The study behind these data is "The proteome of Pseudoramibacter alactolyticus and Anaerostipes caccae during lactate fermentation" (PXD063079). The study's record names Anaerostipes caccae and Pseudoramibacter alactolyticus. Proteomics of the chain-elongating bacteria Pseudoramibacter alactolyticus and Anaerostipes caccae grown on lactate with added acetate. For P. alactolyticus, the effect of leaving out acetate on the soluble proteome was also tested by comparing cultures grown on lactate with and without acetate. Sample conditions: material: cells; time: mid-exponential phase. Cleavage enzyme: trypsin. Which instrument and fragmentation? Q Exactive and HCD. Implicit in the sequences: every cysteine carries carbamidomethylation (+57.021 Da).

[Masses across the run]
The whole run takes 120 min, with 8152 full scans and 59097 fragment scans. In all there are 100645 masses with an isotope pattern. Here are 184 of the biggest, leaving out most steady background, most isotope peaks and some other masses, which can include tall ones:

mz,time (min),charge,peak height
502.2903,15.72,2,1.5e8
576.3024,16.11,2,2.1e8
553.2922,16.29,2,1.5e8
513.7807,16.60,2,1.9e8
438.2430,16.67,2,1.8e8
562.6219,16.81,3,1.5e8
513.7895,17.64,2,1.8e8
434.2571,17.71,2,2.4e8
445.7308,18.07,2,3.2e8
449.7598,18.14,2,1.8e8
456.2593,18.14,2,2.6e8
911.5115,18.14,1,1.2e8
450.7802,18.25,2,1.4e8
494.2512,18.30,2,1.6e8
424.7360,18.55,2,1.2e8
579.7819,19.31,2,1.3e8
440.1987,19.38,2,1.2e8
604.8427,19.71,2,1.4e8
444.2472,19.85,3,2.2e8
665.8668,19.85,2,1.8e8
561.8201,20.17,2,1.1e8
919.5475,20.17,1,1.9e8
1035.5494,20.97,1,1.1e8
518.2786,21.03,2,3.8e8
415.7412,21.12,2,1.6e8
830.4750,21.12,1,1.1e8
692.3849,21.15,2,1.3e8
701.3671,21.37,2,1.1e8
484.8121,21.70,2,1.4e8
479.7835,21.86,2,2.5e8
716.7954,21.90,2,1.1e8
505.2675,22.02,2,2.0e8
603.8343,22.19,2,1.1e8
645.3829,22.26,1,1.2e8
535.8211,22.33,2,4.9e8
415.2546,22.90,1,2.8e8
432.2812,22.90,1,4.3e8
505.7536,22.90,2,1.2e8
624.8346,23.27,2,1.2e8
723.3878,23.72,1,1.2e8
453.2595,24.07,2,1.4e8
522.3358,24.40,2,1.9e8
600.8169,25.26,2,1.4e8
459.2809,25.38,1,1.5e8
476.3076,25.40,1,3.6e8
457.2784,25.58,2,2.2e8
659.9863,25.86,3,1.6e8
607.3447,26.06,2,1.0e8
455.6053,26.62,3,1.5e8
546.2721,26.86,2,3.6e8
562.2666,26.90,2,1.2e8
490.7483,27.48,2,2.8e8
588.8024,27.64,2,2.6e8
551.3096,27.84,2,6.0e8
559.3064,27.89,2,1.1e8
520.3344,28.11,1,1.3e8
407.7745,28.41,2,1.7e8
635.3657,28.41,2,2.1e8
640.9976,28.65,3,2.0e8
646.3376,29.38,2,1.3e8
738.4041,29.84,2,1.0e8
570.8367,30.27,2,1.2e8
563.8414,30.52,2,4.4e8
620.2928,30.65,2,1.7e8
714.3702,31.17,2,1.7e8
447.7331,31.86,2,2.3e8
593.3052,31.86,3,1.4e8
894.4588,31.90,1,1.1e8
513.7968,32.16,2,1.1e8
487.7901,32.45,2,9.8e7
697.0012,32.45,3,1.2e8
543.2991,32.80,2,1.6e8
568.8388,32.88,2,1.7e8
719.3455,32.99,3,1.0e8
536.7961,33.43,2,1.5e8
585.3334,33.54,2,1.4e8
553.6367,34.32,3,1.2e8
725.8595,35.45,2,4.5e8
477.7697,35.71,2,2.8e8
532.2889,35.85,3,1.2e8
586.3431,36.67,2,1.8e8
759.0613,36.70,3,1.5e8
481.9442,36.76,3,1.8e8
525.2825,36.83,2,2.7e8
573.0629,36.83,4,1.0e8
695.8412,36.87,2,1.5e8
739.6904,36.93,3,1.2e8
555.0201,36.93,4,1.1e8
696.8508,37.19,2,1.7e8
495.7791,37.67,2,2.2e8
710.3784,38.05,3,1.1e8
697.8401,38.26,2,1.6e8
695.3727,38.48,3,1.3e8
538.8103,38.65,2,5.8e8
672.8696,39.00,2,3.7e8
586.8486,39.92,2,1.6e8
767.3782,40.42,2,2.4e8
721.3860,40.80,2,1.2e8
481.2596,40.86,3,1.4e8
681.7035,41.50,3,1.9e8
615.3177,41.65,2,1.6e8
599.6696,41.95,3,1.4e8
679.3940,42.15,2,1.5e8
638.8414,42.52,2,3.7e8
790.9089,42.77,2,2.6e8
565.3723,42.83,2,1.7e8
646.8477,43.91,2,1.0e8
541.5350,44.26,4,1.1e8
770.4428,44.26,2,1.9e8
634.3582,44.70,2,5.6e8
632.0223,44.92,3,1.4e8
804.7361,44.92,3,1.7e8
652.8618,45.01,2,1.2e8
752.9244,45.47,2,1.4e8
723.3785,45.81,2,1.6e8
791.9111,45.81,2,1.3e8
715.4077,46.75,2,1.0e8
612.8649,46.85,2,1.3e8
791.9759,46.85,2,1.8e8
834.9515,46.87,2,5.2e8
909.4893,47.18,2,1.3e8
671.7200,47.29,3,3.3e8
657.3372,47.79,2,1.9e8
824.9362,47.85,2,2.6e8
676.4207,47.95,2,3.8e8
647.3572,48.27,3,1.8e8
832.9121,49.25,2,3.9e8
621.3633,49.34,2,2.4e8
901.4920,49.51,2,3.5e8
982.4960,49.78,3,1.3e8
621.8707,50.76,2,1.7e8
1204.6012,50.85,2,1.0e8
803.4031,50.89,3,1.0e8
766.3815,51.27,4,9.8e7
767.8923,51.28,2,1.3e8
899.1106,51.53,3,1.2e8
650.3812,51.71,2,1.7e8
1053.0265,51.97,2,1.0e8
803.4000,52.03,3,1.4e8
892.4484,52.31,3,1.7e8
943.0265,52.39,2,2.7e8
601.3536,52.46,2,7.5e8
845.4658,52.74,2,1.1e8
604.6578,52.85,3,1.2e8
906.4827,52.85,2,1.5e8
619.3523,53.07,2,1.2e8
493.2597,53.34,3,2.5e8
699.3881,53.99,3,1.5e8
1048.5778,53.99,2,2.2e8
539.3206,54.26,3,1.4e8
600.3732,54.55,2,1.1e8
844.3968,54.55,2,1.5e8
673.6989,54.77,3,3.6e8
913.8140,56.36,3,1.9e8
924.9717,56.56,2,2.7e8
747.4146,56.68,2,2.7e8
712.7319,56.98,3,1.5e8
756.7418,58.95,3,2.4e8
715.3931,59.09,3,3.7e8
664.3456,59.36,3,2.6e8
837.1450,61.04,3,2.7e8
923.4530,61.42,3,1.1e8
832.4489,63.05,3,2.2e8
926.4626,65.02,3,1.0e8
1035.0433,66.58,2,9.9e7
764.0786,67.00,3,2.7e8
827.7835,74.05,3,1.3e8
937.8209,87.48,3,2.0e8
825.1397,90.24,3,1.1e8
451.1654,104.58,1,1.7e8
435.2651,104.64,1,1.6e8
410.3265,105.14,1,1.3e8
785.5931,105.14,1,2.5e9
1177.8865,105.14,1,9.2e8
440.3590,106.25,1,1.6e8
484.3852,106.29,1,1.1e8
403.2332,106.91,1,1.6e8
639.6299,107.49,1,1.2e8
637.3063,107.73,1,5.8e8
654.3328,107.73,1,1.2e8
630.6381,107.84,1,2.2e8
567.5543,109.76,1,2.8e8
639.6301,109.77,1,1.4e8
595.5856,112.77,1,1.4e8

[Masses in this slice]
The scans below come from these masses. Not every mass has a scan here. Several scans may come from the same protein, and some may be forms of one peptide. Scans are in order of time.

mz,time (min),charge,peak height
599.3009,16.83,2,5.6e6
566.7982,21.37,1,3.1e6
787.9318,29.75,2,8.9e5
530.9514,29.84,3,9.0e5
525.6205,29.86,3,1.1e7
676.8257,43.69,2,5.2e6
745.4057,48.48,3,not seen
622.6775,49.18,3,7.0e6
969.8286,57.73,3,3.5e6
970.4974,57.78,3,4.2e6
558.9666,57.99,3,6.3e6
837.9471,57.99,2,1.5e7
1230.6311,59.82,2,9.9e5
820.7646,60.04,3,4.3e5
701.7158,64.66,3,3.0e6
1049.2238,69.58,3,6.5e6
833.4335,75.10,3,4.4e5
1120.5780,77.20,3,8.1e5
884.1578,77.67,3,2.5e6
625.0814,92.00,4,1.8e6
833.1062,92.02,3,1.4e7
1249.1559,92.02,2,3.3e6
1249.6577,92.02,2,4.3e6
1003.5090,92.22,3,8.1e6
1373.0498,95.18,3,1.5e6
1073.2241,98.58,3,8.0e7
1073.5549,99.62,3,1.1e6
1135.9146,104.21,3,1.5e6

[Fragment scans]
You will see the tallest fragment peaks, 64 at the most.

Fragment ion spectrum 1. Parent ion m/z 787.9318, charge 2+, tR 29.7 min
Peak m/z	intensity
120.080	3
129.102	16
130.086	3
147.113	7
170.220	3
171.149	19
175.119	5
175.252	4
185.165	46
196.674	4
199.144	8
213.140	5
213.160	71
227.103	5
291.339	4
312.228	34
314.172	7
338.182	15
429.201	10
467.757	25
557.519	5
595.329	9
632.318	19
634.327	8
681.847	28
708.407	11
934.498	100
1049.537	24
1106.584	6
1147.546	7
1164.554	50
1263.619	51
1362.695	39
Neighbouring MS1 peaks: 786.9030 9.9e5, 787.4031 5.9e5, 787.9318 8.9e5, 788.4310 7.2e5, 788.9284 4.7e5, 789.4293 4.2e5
Peptide call: VIVVDDPELKEYR (90%)
Annotation:
- 175.119: y1
- 338.182: y2
- 595.329: y4
- 708.407: y5
- 934.498: y7
- 467.757: y7(2+)
- 1049.537: y8
- 1164.554: y9
- 1263.619: y10
- 632.318: y10(2+)
- 1362.695: y11
- 681.847: y11(2+)
- 213.160: b2
- 312.228: b3
- 1147.546: y9-17
- 185.165: a2
- 171.149: int(VV-28)
- 199.144: int(VV)
- 227.103: int(PE)
- 314.172: int(VVD)
- 429.201: int(VVDD)

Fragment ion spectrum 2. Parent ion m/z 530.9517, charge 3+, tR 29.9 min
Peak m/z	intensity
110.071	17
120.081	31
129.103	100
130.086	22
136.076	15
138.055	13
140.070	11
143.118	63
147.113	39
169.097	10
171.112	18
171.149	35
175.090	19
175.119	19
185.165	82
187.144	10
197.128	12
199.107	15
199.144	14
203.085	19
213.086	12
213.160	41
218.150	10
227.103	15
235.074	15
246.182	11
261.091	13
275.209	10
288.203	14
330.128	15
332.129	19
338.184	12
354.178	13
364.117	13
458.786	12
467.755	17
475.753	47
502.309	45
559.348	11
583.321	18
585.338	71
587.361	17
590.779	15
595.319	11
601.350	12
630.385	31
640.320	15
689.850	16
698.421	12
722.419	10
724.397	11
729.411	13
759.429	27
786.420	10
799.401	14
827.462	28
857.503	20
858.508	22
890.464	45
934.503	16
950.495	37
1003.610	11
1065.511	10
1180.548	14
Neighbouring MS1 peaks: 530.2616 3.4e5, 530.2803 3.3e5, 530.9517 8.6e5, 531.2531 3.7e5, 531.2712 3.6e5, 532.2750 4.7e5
Peptide call: VIVVDDP(ox)ELKEYR (45%)
Annotation:
- 175.119: y1
- 338.184: y2
- 595.319: y4
- 950.495: y7
- 475.753: y7(2+)
- 1065.511: y8
- 1180.548: y9
- 590.779: y9(2+)
- 640.320: y10(2+)
- 689.850: y11(2+)
- 213.160: b2
- 185.165: a2
- 330.128: int(VDD)
- 136.076: Y immonium

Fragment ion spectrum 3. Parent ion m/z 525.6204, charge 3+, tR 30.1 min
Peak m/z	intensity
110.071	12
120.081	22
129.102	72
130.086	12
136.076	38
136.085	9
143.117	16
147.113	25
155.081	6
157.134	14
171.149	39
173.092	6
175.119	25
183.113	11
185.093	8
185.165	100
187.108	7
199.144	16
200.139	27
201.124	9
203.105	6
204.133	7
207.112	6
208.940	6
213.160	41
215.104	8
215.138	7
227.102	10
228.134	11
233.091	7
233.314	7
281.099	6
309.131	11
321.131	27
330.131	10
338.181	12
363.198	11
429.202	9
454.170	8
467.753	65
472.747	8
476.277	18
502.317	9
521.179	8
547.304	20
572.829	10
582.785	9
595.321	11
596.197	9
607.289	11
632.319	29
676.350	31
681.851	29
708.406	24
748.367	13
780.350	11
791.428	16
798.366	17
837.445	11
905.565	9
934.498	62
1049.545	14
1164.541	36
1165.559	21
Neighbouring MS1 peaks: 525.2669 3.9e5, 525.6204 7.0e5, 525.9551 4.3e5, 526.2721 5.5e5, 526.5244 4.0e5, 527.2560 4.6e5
The same neutral mass as scan 1, at another charge and at about the same time. The peaks in common include scan 1's y4, y5, y7, y7(2+), y8, y9, y10(2+) and y11(2+).
Peptide call: VIVVDDPELKEYR (99%)
Annotation:
- 175.119: y1
- 338.181: y2
- 595.321: y4
- 708.406: y5
- 837.445: y6
- 934.498: y7
- 467.753: y7(2+)
- 1049.545: y8
- 1164.541: y9
- 582.785: y9(2+)
- 632.319: y10(2+)
- 681.851: y11(2+)
- 213.160: b2
- 185.165: a2
- 171.149: int(VV-28)
- 187.108: int(VD-28)
- 199.144: int(VV)
- 215.104: int(VD)
- 227.102: int(PE)
- 330.131: int(VDD)
- 136.076: Y immonium

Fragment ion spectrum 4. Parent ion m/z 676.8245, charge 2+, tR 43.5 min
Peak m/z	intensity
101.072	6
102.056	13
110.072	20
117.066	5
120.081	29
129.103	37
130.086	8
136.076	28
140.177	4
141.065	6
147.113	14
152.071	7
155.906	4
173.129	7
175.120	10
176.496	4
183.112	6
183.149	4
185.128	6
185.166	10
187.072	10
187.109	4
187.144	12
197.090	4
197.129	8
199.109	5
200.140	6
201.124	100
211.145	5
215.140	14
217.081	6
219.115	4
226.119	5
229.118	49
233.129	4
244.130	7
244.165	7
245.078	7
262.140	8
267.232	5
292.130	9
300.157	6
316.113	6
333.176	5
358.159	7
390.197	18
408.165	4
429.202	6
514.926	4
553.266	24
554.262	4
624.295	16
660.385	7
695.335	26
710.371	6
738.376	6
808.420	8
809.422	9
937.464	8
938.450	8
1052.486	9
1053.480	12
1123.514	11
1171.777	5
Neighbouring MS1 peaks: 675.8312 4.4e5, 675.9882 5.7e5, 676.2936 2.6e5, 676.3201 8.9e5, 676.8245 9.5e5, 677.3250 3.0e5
Peptide call: DLADELAAYGADK selected as M+1 (99%)
Annotation:
- 147.113: y1
- 262.140: y2
- 333.176: y3
- 390.197: y4
- 553.266: y5
- 624.295: y6
- 695.335: y7
- 808.420: y8
- 937.464: y9
- 1052.486: y10
- 1123.514: y11
- 229.118: b2
- 300.157: b3
- 129.103: y1-18
- 130.086: y1-17
- 244.130: y2-18
- 201.124: a2
- 185.128: int(LA)
- 187.072: int(AD)
- 217.081: int(DE-28)
- 245.078: int(DE)
- 292.130: int(AYG)
- 316.113: int(ADE)
- 358.159: int(DEL)
- 102.056: E immonium
- 136.076: Y immonium
- 809.422: y8+i

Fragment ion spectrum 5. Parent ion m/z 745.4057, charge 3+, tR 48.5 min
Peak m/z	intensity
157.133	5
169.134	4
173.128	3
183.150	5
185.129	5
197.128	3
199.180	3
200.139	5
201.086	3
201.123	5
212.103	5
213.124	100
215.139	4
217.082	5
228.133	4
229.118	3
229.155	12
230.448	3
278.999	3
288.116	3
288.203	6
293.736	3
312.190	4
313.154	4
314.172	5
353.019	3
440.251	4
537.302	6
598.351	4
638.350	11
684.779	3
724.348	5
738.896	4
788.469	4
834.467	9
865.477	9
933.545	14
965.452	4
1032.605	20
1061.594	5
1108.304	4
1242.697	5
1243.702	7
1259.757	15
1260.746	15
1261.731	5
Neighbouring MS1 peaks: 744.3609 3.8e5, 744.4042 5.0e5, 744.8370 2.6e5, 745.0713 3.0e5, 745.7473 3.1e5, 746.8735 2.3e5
Peptide call: not identified

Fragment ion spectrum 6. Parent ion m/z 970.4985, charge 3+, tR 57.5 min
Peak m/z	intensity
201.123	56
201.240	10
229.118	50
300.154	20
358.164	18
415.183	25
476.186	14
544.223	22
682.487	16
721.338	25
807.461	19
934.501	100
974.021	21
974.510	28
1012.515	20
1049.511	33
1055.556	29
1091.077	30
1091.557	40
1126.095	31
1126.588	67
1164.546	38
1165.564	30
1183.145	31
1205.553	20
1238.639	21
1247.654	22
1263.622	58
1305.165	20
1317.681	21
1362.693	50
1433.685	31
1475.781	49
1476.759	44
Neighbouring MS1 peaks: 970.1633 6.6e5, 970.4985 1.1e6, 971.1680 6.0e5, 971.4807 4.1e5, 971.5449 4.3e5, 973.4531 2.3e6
Peptide call: DLADELAAYGADKVIVVDDPELKEYR selected as M+2 (90%)
Annotation:
- 934.501: y7
- 1049.511: y8
- 1164.546: y9
- 1263.622: y10
- 1362.693: y11
- 1475.781: y12
- 1126.095: y20(2+)
- 229.118: b2
- 300.154: b3
- 415.183: b4
- 544.223: b5
- 1205.553: b12
- 1238.639: y22-17(2+)
- 201.123: a2
- 358.164: int(DEL)
- 1126.588: y20(2+)+i

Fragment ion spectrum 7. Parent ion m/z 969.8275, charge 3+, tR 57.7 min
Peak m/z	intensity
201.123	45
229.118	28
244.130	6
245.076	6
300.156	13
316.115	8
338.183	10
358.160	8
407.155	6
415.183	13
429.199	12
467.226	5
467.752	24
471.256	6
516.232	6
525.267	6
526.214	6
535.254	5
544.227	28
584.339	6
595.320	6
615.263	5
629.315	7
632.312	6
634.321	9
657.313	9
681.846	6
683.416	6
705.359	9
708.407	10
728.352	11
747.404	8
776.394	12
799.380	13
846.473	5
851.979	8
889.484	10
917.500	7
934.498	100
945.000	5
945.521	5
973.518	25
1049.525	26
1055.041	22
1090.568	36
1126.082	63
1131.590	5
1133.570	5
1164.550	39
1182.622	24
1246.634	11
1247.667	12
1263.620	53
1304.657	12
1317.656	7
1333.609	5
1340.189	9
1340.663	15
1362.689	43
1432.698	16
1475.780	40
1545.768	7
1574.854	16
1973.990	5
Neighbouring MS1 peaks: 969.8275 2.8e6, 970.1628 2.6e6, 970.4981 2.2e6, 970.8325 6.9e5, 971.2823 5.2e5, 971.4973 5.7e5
Relative to scan 1, the neutral mass is about 1332.61 Da heavier. Shared peaks include that scan's y7, y7(2+), y8, y9, y10, y10(2+), y11 and y11(2+). Moved by the same mass: that scan's b2 to 1545.768 (b15 here).
Peptide call: DLADELAAYGADKVIVVDDPELKEYR (99%)
Annotation:
- 338.183: y2
- 467.226: y3
- 595.320: y4
- 708.407: y5
- 934.498: y7
- 467.752: y7(2+)
- 1049.525: y8
- 525.267: y8(2+)
- 1164.550: y9
- 1263.620: y10
- 632.312: y10(2+)
- 1362.689: y11
- 681.846: y11(2+)
- 1475.780: y12
- 1574.854: y13
- 851.979: y14(2+)
- 945.000: y16(2+)
- 973.518: y17(2+)
- 1055.041: y18(2+)
- 1090.568: y19(2+)
- 1126.082: y20(2+)
- 1182.622: y21(2+)
- 1304.657: y23(2+)
- 1340.189: y24(2+)
- 229.118: b2
- 300.156: b3
- 415.183: b4
- 544.227: b5
- 657.313: b6
- 728.352: b7
- 799.380: b8
- 1333.609: b13
- 1432.698: b14
- 1545.768: b15
- 1973.990: b19
- 526.214: b5-18
- 201.123: a2
- 516.232: a5
- 629.315: a6
- 244.130: int(DK)
- 245.076: int(DE)
- 316.115: int(ADE)
- 358.160: int(DEL)
- 407.155: int(YGAD)
- 429.199: int(LADE)

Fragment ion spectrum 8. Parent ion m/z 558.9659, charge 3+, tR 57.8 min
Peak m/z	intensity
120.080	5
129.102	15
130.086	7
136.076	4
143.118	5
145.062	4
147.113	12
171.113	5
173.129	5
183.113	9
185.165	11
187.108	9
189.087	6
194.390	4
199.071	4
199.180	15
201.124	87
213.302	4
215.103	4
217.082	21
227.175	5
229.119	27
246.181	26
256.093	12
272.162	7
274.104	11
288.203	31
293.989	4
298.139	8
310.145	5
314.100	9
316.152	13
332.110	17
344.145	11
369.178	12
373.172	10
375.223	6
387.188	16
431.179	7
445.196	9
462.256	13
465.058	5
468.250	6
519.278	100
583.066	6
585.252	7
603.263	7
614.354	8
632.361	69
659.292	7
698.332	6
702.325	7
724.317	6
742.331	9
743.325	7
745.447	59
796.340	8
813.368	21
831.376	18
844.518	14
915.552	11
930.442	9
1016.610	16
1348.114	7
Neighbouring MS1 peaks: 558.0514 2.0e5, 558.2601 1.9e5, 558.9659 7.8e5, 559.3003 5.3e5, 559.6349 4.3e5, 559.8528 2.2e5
Peptide call: DLDTDVTAVLIGSEVK (99%)
Annotation:
- 147.113: y1
- 246.181: y2
- 375.223: y3
- 462.256: y4
- 519.278: y5
- 632.361: y6
- 745.447: y7
- 844.518: y8
- 915.552: y9
- 1016.610: y10
- 229.119: b2
- 344.145: b3
- 445.196: b4
- 659.292: b6
- 831.376: b8
- 930.442: b9
- 129.102: y1-18
- 130.086: y1-17
- 614.354: y6-18
- 742.331: b7-18
- 813.368: b8-18
- 201.124: a2
- 316.152: a3
- 143.118: int(AV-28)
- 145.062: int(GS)
- 171.113: int(AV)
- 187.108: int(DV-28)
- 189.087: int(DT-28)
- 199.071: int(DT-18)
- 199.180: int(LI-28)
- 215.103: int(DV)
- 217.082: int(DT)
- 227.175: int(LI)
- 256.093: int(GSE-18)
- 272.162: int(VTA)
- 274.104: int(GSE)
- 314.100: int(DTD-18)
- 332.110: int(DTD)
- 373.172: int(GSEV)
- 387.188: int(DVTA)
- 431.179: int(DTDV)

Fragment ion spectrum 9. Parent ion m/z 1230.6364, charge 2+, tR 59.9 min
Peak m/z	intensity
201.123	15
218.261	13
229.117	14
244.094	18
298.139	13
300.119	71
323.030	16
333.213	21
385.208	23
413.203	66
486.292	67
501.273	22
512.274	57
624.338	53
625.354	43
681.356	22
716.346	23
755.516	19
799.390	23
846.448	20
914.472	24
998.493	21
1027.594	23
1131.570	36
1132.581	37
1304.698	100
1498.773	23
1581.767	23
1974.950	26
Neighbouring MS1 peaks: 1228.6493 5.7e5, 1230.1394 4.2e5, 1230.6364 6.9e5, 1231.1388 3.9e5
Peptide call: DLADELAAYGADKVIVVDDPELK selected as M+1 (60%)
Annotation:
- 486.292: y4
- 716.346: y6
- 914.472: y8
- 229.117: b2
- 799.390: b8
- 201.123: a2

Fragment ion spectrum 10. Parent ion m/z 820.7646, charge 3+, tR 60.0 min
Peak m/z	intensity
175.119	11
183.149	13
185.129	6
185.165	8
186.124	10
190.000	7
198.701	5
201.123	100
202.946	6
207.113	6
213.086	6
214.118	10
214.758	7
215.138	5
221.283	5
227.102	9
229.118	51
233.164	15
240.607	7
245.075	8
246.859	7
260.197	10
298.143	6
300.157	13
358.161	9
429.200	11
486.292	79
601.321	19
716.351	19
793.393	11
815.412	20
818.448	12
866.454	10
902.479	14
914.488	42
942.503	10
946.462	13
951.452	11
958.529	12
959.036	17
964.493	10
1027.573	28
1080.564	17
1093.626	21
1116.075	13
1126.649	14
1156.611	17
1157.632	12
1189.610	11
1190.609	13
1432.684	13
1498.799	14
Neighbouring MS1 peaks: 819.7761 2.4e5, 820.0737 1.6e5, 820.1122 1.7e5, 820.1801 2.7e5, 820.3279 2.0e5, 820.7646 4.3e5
Peptide call: DLADELAAYGADKVIVVDDPELK selected as M+1 (99%)
Annotation:
- 260.197: y2
- 486.292: y4
- 601.321: y5
- 716.351: y6
- 815.412: y7
- 914.488: y8
- 1027.573: y9
- 1126.649: y10
- 866.454: y16(2+)
- 958.529: y18(2+)
- 1080.564: y20(2+)
- 1116.075: y21(2+)
- 229.118: b2
- 300.157: b3
- 1432.684: b14
- 201.123: a2
- 185.129: int(LA)
- 213.086: int(DP)
- 227.102: int(PE)
- 358.161: int(DEL)
- 429.200: int(LADE)
- 959.036: y18(2+)+i

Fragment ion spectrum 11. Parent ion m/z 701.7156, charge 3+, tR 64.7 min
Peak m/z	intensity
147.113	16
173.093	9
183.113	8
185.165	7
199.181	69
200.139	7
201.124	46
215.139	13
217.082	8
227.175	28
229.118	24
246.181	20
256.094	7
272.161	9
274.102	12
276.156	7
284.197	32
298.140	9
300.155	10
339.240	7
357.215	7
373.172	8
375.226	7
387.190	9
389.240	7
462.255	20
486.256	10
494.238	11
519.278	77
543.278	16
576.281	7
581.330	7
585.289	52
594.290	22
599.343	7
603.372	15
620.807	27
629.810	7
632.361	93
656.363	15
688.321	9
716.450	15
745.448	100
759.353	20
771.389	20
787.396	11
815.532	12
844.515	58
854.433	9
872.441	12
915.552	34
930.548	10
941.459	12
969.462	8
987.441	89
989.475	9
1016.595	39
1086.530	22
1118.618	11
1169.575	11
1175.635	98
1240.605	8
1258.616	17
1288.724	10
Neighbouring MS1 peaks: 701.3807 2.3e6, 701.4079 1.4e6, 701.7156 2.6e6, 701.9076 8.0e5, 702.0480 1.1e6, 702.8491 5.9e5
Peptide call: DLAKDLDTDVTAVLIGSEVK selected as M+1 (99%)
Annotation:
- 147.113: y1
- 246.181: y2
- 375.226: y3
- 462.255: y4
- 519.278: y5
- 632.361: y6
- 745.448: y7
- 844.515: y8
- 915.552: y9
- 1016.595: y10
- 229.118: b2
- 300.155: b3
- 543.278: b5
- 656.363: b6
- 771.389: b7
- 872.441: b8
- 494.238: b9(2+)
- 1086.530: b10
- 594.290: b11(2+)
- 1258.616: b12
- 629.810: b12(2+)
- 357.215: y3-18
- 854.433: b8-18
- 969.462: b9-18
- 1169.575: b11-18
- 585.289: b11-18(2+)
- 1240.605: b12-18
- 620.807: b12-18(2+)
- 201.124: a2
- 272.161: a3
- 173.093: int(TA)
- 199.181: int(LI-28)
- 200.139: int(AK)
- 217.082: int(DT)
- 227.175: int(LI)
- 256.094: int(GSE-18)
- 274.102: int(GSE)
- 284.197: int(AVL)
- 373.172: int(GSEV)
- 387.190: int(DVTA)

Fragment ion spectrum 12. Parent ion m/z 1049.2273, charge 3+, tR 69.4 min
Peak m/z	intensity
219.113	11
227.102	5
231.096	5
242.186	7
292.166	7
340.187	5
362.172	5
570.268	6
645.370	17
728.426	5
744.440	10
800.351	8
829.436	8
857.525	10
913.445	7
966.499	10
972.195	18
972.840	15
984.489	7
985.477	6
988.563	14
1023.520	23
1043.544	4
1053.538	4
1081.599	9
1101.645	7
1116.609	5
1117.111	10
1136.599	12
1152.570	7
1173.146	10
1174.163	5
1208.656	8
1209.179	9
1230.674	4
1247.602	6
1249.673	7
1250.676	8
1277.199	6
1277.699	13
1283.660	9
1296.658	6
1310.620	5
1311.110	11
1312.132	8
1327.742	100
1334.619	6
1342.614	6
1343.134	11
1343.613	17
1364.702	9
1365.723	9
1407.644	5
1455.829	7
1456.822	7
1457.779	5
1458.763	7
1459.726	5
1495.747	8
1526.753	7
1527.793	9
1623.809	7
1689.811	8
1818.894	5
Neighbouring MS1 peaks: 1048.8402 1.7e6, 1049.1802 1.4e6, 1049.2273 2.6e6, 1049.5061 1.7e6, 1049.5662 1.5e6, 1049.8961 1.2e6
Peptide call: TEPYTHALASVINEYKPEIMLVGATAIGR selected as M+1 (99%)
Annotation:
- 645.370: y7
- 744.440: y8
- 857.525: y9
- 988.563: y10
- 1101.645: y11
- 1230.674: y12
- 1327.742: y13
- 1455.829: y14
- 728.426: y14(2+)
- 1116.609: y21(2+)
- 1173.146: y22(2+)
- 1208.656: y23(2+)
- 1277.199: y24(2+)
- 1457.779: y27(2+)
- 972.195: y27(3+)
- 231.096: b2
- 800.351: b7
- 913.445: b8
- 984.489: b9
- 1283.660: b12
- 1526.753: b14
- 1689.811: b15
- 1152.570: b11-18
- 227.102: int(EP)
- 292.166: int(YK)
- 340.187: int(PEI)
- 362.172: int(PYT)
- 570.268: int(PYTHA)
- 1117.111: y21(2+)+i
- 1277.699: y24(2+)+i
- 1456.822: y14+i

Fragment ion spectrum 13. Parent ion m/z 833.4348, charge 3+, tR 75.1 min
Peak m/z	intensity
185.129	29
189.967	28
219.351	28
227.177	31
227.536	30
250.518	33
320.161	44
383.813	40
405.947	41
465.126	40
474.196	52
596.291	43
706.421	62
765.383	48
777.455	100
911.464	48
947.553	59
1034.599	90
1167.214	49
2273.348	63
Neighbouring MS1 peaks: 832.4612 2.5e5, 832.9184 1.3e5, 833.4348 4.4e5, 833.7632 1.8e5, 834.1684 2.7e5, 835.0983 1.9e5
Peptide call: GVYVFAQQVDN(deam)ELSGIAFELLGK (65%) or GVYVFAQQ(deam)VDNELSGIAFELLGK (10%) or GVYVFAQQVDNELSGIAFELLGK selected as M+1 (5%) or GVYVFAQ(deam)QVDNELSGIAFELLGK (5%)
The extra dalton could be deamidation or an isotope peak.
Annotation under the best match:
- 706.421: y6
- 777.455: y7
- 947.553: y9
- 1034.599: y10
- 320.161: b3
- 765.383: b7
- 185.129: int(IA)
- 227.177: int(LL)

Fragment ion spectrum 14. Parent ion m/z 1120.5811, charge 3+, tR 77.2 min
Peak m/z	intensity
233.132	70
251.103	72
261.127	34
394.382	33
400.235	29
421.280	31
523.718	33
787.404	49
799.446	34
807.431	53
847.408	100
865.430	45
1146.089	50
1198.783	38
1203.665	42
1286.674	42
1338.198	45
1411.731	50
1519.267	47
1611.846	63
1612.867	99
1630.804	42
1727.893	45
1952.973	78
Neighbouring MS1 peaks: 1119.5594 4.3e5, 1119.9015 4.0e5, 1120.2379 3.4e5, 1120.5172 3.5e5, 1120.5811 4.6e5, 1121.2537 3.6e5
Peptide call: no peptide assigned

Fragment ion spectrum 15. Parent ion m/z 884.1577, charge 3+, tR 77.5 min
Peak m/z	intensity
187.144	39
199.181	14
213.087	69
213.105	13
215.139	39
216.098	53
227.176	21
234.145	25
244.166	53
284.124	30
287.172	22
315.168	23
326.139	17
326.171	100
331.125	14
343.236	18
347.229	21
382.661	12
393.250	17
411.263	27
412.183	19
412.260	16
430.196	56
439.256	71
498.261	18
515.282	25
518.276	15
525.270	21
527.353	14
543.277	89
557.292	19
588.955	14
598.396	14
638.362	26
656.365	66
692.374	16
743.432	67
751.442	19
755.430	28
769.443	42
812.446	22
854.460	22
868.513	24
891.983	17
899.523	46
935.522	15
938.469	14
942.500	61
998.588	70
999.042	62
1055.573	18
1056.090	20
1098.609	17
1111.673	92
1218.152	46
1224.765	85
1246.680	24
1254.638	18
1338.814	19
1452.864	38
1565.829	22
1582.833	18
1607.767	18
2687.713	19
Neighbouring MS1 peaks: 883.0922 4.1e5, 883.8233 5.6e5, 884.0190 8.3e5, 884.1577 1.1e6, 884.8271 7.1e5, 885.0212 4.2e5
Peptide call: ITPDLIITTVAEHFNIQPADIISK selected as M+1 (90%)
Annotation:
- 234.145: y2
- 347.229: y3
- 743.432: y7
- 1098.609: y10
- 1582.833: y14
- 891.983: y16(2+)
- 942.500: y17(2+)
- 999.042: y18(2+)
- 1055.573: y19(2+)
- 1218.152: y22(2+)
- 812.446: y22(3+)
- 215.139: b2
- 854.460: y8-17
- 187.144: a2
- 284.124: int(PAD)
- 326.171: int(PDL)
- 412.183: int(QPAD)
- 439.256: int(PDLI)

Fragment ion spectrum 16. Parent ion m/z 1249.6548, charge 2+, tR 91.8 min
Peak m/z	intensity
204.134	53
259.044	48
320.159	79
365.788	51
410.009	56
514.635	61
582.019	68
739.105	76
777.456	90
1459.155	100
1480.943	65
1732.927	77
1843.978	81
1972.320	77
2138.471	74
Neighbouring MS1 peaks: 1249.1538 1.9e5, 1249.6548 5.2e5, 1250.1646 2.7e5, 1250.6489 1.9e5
Peptide call: GVYVFAQQVDNELSGIAFELLGK selected as M+1 (60%)
Annotation:
- 204.134: y2
- 777.456: y7
- 1732.927: y16
- 320.159: b3
- 1843.978: y17-17

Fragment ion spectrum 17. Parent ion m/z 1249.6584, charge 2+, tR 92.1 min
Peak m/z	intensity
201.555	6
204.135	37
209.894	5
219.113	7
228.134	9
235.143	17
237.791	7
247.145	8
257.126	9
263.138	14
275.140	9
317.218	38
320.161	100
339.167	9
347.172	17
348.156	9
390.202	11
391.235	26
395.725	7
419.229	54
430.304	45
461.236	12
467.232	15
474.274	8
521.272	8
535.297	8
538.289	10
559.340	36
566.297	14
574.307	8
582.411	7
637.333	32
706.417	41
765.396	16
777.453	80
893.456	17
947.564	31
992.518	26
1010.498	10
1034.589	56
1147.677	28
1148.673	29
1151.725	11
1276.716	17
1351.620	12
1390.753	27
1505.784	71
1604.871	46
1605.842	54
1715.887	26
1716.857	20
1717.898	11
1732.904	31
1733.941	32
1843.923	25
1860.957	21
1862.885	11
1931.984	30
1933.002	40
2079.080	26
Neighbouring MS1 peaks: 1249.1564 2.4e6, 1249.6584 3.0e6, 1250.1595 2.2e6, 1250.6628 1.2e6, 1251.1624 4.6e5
Peptide call: GVYVFAQQVDNELSGIAFELLGK selected as M+1 (99%)
Annotation:
- 204.135: y2
- 317.218: y3
- 430.304: y4
- 559.340: y5
- 706.417: y6
- 777.453: y7
- 947.564: y9
- 1034.589: y10
- 1147.677: y11
- 1276.716: y12
- 1390.753: y13
- 1505.784: y14
- 1604.871: y15
- 1732.904: y16
- 1860.957: y17
- 1931.984: y18
- 2079.080: y19
- 320.161: b3
- 419.229: b4
- 566.297: b5
- 637.333: b6
- 765.396: b7
- 893.456: b8
- 992.518: b9
- 1715.887: y16-17
- 1843.923: y17-17
- 391.235: a4
- 219.113: int(FA)
- 228.134: int(QV)
- 235.143: int(VY-28)
- 247.145: int(VF)
- 257.126: int(QQ)
- 263.138: int(VY)
- 347.172: int(FAQ)
- 348.156: int(AFE)
- 390.202: int(FEL)
- 1148.673: y11+i
- 1933.002: y18+i

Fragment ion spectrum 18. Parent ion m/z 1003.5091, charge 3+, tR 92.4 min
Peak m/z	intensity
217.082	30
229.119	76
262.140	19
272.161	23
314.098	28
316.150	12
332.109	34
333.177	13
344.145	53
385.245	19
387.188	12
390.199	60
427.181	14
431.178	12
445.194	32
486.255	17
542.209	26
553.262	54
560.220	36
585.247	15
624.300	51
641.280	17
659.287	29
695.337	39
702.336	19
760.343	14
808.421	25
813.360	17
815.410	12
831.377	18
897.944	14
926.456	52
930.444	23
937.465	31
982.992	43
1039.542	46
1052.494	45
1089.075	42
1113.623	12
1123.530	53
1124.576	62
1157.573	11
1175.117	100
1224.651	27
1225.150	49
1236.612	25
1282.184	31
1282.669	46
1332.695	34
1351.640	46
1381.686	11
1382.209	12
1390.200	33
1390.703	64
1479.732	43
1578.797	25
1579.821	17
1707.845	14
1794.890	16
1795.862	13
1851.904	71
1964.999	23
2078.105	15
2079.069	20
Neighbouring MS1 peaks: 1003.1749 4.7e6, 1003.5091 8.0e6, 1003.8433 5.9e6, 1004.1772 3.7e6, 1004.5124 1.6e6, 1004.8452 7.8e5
Peptide call: DLDTDVTAVLIGSEVKDLADELAAYGADK selected as M+1 (99%)
Annotation:
- 262.140: y2
- 333.177: y3
- 390.199: y4
- 553.262: y5
- 624.300: y6
- 695.337: y7
- 808.421: y8
- 937.465: y9
- 1052.494: y10
- 1123.530: y11
- 1236.612: y12
- 1351.640: y13
- 1479.732: y14
- 1578.797: y15
- 1707.845: y16
- 1794.890: y17
- 897.944: y17(2+)
- 1851.904: y18
- 926.456: y18(2+)
- 1964.999: y19
- 982.992: y19(2+)
- 1039.542: y20(2+)
- 1089.075: y21(2+)
- 1175.117: y23(2+)
- 1224.651: y24(2+)
- 1332.695: y26(2+)
- 1390.200: y27(2+)
- 229.119: b2
- 344.145: b3
- 445.194: b4
- 560.220: b5
- 659.287: b6
- 760.343: b7
- 831.377: b8
- 930.444: b9
- 1381.686: y27-17(2+)
- 427.181: b4-18
- 542.209: b5-18
- 641.280: b6-18
- 813.360: b8-18
- 1282.669: b13-18
- 316.150: a3
- 217.082: int(DT)
- 272.161: int(VTA)
- 314.098: int(DTD-18)
- 332.109: int(DTD)
- 385.245: int(TAVL)
- 387.188: int(DVTA)
- 431.178: int(DTDV)
- 1225.150: y24(2+)+i
- 1390.703: y27(2+)+i

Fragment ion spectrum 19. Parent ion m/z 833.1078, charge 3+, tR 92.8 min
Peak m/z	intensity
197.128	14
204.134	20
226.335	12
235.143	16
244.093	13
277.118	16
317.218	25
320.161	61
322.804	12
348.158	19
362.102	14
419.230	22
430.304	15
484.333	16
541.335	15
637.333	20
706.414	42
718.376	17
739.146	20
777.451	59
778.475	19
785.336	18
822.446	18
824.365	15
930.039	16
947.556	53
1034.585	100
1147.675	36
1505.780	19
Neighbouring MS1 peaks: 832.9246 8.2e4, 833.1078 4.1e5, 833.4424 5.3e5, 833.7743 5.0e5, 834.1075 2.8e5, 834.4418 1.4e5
Peptide call: GVYVFAQQVDNELSGIAFELLGK (99%)
Annotation:
- 204.134: y2
- 317.218: y3
- 430.304: y4
- 706.414: y6
- 777.451: y7
- 947.556: y9
- 1034.585: y10
- 1147.675: y11
- 1505.780: y14
- 320.161: b3
- 419.230: b4
- 637.333: b6
- 541.335: y5-18
- 244.093: int(NE)
- 277.118: int(FE)
- 348.158: int(AFE)

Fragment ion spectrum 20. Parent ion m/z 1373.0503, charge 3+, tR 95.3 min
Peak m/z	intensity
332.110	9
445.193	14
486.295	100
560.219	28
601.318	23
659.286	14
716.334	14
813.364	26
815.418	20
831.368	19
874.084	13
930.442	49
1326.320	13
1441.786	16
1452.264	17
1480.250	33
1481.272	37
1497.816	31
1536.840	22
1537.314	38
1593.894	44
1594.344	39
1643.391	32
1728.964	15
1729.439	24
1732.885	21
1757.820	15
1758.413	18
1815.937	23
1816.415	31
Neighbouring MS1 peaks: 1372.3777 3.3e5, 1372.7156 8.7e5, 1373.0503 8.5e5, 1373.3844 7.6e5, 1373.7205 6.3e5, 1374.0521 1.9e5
Peptide call: DLDTDVTAVLIGSEVKDLADELAAYGADKVIVVDDPELK selected as M+2 (90%)
Annotation:
- 486.295: y4
- 601.318: y5
- 815.418: y7
- 1497.816: y14
- 1480.250: y28(2+)
- 445.193: b4
- 560.219: b5
- 659.286: b6
- 831.368: b8
- 930.442: b9
- 813.364: b8-18
- 332.110: int(DTD)

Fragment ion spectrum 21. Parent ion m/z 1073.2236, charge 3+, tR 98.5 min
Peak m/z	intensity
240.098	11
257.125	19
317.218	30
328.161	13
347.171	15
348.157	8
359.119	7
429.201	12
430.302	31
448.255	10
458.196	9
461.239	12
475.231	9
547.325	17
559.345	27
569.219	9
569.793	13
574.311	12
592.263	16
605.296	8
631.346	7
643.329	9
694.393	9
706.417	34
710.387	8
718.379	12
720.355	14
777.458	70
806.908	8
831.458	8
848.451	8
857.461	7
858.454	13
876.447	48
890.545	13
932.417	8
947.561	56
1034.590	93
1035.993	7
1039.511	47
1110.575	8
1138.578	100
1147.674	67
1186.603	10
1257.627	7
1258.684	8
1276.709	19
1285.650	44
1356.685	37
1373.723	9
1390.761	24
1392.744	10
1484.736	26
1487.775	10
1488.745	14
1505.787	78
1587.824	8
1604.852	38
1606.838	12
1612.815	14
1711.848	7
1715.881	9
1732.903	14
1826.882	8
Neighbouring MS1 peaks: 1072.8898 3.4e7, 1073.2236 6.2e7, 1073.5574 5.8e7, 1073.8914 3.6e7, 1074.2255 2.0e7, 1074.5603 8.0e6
Peptide call: GLEEYKGVYVFAQQVDNELSGIAFELLGK selected as M+1 (99%)
Annotation:
- 317.218: y3
- 430.302: y4
- 559.345: y5
- 706.417: y6
- 777.458: y7
- 890.545: y8
- 947.561: y9
- 1034.590: y10
- 1147.674: y11
- 1276.709: y12
- 1390.761: y13
- 1505.787: y14
- 1604.852: y15
- 1732.903: y16
- 429.201: b4
- 592.263: b5
- 720.355: b6
- 876.447: b8
- 1039.511: b9
- 1138.578: b10
- 569.793: b10(2+)
- 1285.650: b11
- 643.329: b11(2+)
- 1356.685: b12
- 1484.736: b13
- 1612.815: b14
- 806.908: b14(2+)
- 1711.848: b15
- 1826.882: b16
- 1373.723: y13-17
- 1487.775: y14-18
- 1488.745: y14-17
- 1587.824: y15-17
- 1715.881: y16-17
- 858.454: y16-17(2+)
- 848.451: a8
- 257.125: int(QQ)
- 328.161: int(AQQ)
- 347.171: int(FAQ)
- 348.157: int(AFE)
- 359.119: int(DNE)
- 448.255: int(YKGV)
- 461.239: int(IAFE)
- 475.231: int(FAQQ)

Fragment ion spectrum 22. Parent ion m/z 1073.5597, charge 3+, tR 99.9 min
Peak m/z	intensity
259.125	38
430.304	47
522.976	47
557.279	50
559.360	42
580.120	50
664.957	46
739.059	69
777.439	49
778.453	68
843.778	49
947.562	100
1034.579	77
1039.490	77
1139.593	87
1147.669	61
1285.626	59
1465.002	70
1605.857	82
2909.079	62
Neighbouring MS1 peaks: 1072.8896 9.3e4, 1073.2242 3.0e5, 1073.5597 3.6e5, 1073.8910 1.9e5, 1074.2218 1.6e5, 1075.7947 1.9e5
Peptide call: GLEEYKGVYVFAQQVDNELSGIAFELLGK selected as M+2 (85%)
Annotation:
- 430.304: y4
- 777.439: y7
- 947.562: y9
- 1034.579: y10
- 1147.669: y11
- 1039.490: b9
- 1285.626: b11

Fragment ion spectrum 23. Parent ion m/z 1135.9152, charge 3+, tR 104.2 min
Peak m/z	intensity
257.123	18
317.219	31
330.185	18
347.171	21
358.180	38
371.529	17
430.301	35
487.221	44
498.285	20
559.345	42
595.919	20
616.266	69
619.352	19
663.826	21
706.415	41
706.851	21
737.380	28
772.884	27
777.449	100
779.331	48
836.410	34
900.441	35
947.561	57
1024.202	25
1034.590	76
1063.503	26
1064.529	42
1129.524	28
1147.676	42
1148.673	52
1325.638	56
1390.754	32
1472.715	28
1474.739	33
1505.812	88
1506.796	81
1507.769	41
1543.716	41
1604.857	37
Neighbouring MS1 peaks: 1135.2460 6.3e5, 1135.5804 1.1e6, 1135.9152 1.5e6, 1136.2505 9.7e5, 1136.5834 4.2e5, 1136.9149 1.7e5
Compared with scan 19, the neutral mass is about 908.42 Da heavier. Shared peaks include that scan's y3, y4, y6, y7, y9, y10 and y11.
Peptide call: M(ox)GLEEYK(ac)GVYVFAQQVDNELSGIAFELLGK (90%)
Annotation:
- 317.219: y3
- 430.301: y4
- 559.345: y5
- 706.415: y6
- 777.449: y7
- 947.561: y9
- 1034.590: y10
- 1147.676: y11
- 1390.754: y13
- 1604.857: y15
- 347.171: int(FAQ)
- 1148.673: y11+i

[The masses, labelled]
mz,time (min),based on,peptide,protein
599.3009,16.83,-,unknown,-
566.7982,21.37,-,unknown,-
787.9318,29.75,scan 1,VIVVDDPELKEYR,etfA
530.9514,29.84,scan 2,VIVVDDP(ox)ELKEYR (only a guess),"etfA, if the peptide is right"
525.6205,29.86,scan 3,VIVVDDPELKEYR,etfA
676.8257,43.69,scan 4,DLADELAAYGADK selected as M+1,etfA
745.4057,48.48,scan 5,unknown,-
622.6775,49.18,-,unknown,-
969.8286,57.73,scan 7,DLADELAAYGADKVIVVDDPELKEYR,etfA
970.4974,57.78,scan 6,DLADELAAYGADKVIVVDDPELKEYR selected as M+2,etfA
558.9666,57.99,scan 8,DLDTDVTAVLIGSEVK,etfA
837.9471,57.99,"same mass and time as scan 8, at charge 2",DLDTDVTAVLIGSEVK,etfA
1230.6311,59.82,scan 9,DLADELAAYGADKVIVVDDPELK selected as M+1 (uncertain),"etfA, if the peptide is right"
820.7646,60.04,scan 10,DLADELAAYGADKVIVVDDPELK selected as M+1,etfA
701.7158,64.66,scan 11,DLAKDLDTDVTAVLIGSEVK selected as M+1,etfA
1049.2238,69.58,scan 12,TEPYTHALASVINEYKPEIMLVGATAIGR selected as M+1,etfA
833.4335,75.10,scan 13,GVYVFAQQVDN(deam)ELSGIAFELLGK (uncertain),etfA
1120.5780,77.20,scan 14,unknown,-
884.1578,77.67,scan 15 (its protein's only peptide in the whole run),ITPDLIITTVAEHFNIQPADIISK selected as M+1,dnaA (rests on one peptide)
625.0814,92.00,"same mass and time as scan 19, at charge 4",GVYVFAQQVDNELSGIAFELLGK,etfA
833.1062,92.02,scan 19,GVYVFAQQVDNELSGIAFELLGK,etfA
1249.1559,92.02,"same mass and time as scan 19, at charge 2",GVYVFAQQVDNELSGIAFELLGK,etfA
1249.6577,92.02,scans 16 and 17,GVYVFAQQVDNELSGIAFELLGK selected as M+1,etfA
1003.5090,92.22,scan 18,DLDTDVTAVLIGSEVKDLADELAAYGADK selected as M+1,etfA
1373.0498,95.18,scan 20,DLDTDVTAVLIGSEVKDLADELAAYGADKVIVVDDPELK selected as M+2,etfA
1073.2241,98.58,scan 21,GLEEYKGVYVFAQQVDNELSGIAFELLGK selected as M+1,etfA
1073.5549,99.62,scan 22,GLEEYKGVYVFAQQVDNELSGIAFELLGK selected as M+2,etfA
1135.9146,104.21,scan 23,M(ox)GLEEYK(ac)GVYVFAQQVDNELSGIAFELLGK,etfA

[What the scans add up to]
- Scans 1, 3, 4, 6, 7, 8, 10, 11, 12, 13, 17, 18, 19, 20, 21, 22 and 23: 12 peptides of Electron transfer flavoprotein FAD-binding domain protein (etfA, B0M9M9, Anaerostipes caccae). These scans cover residues 1-30 and 33-107 of its 345 residues. Scans 2, 9 and 16 may belong here too.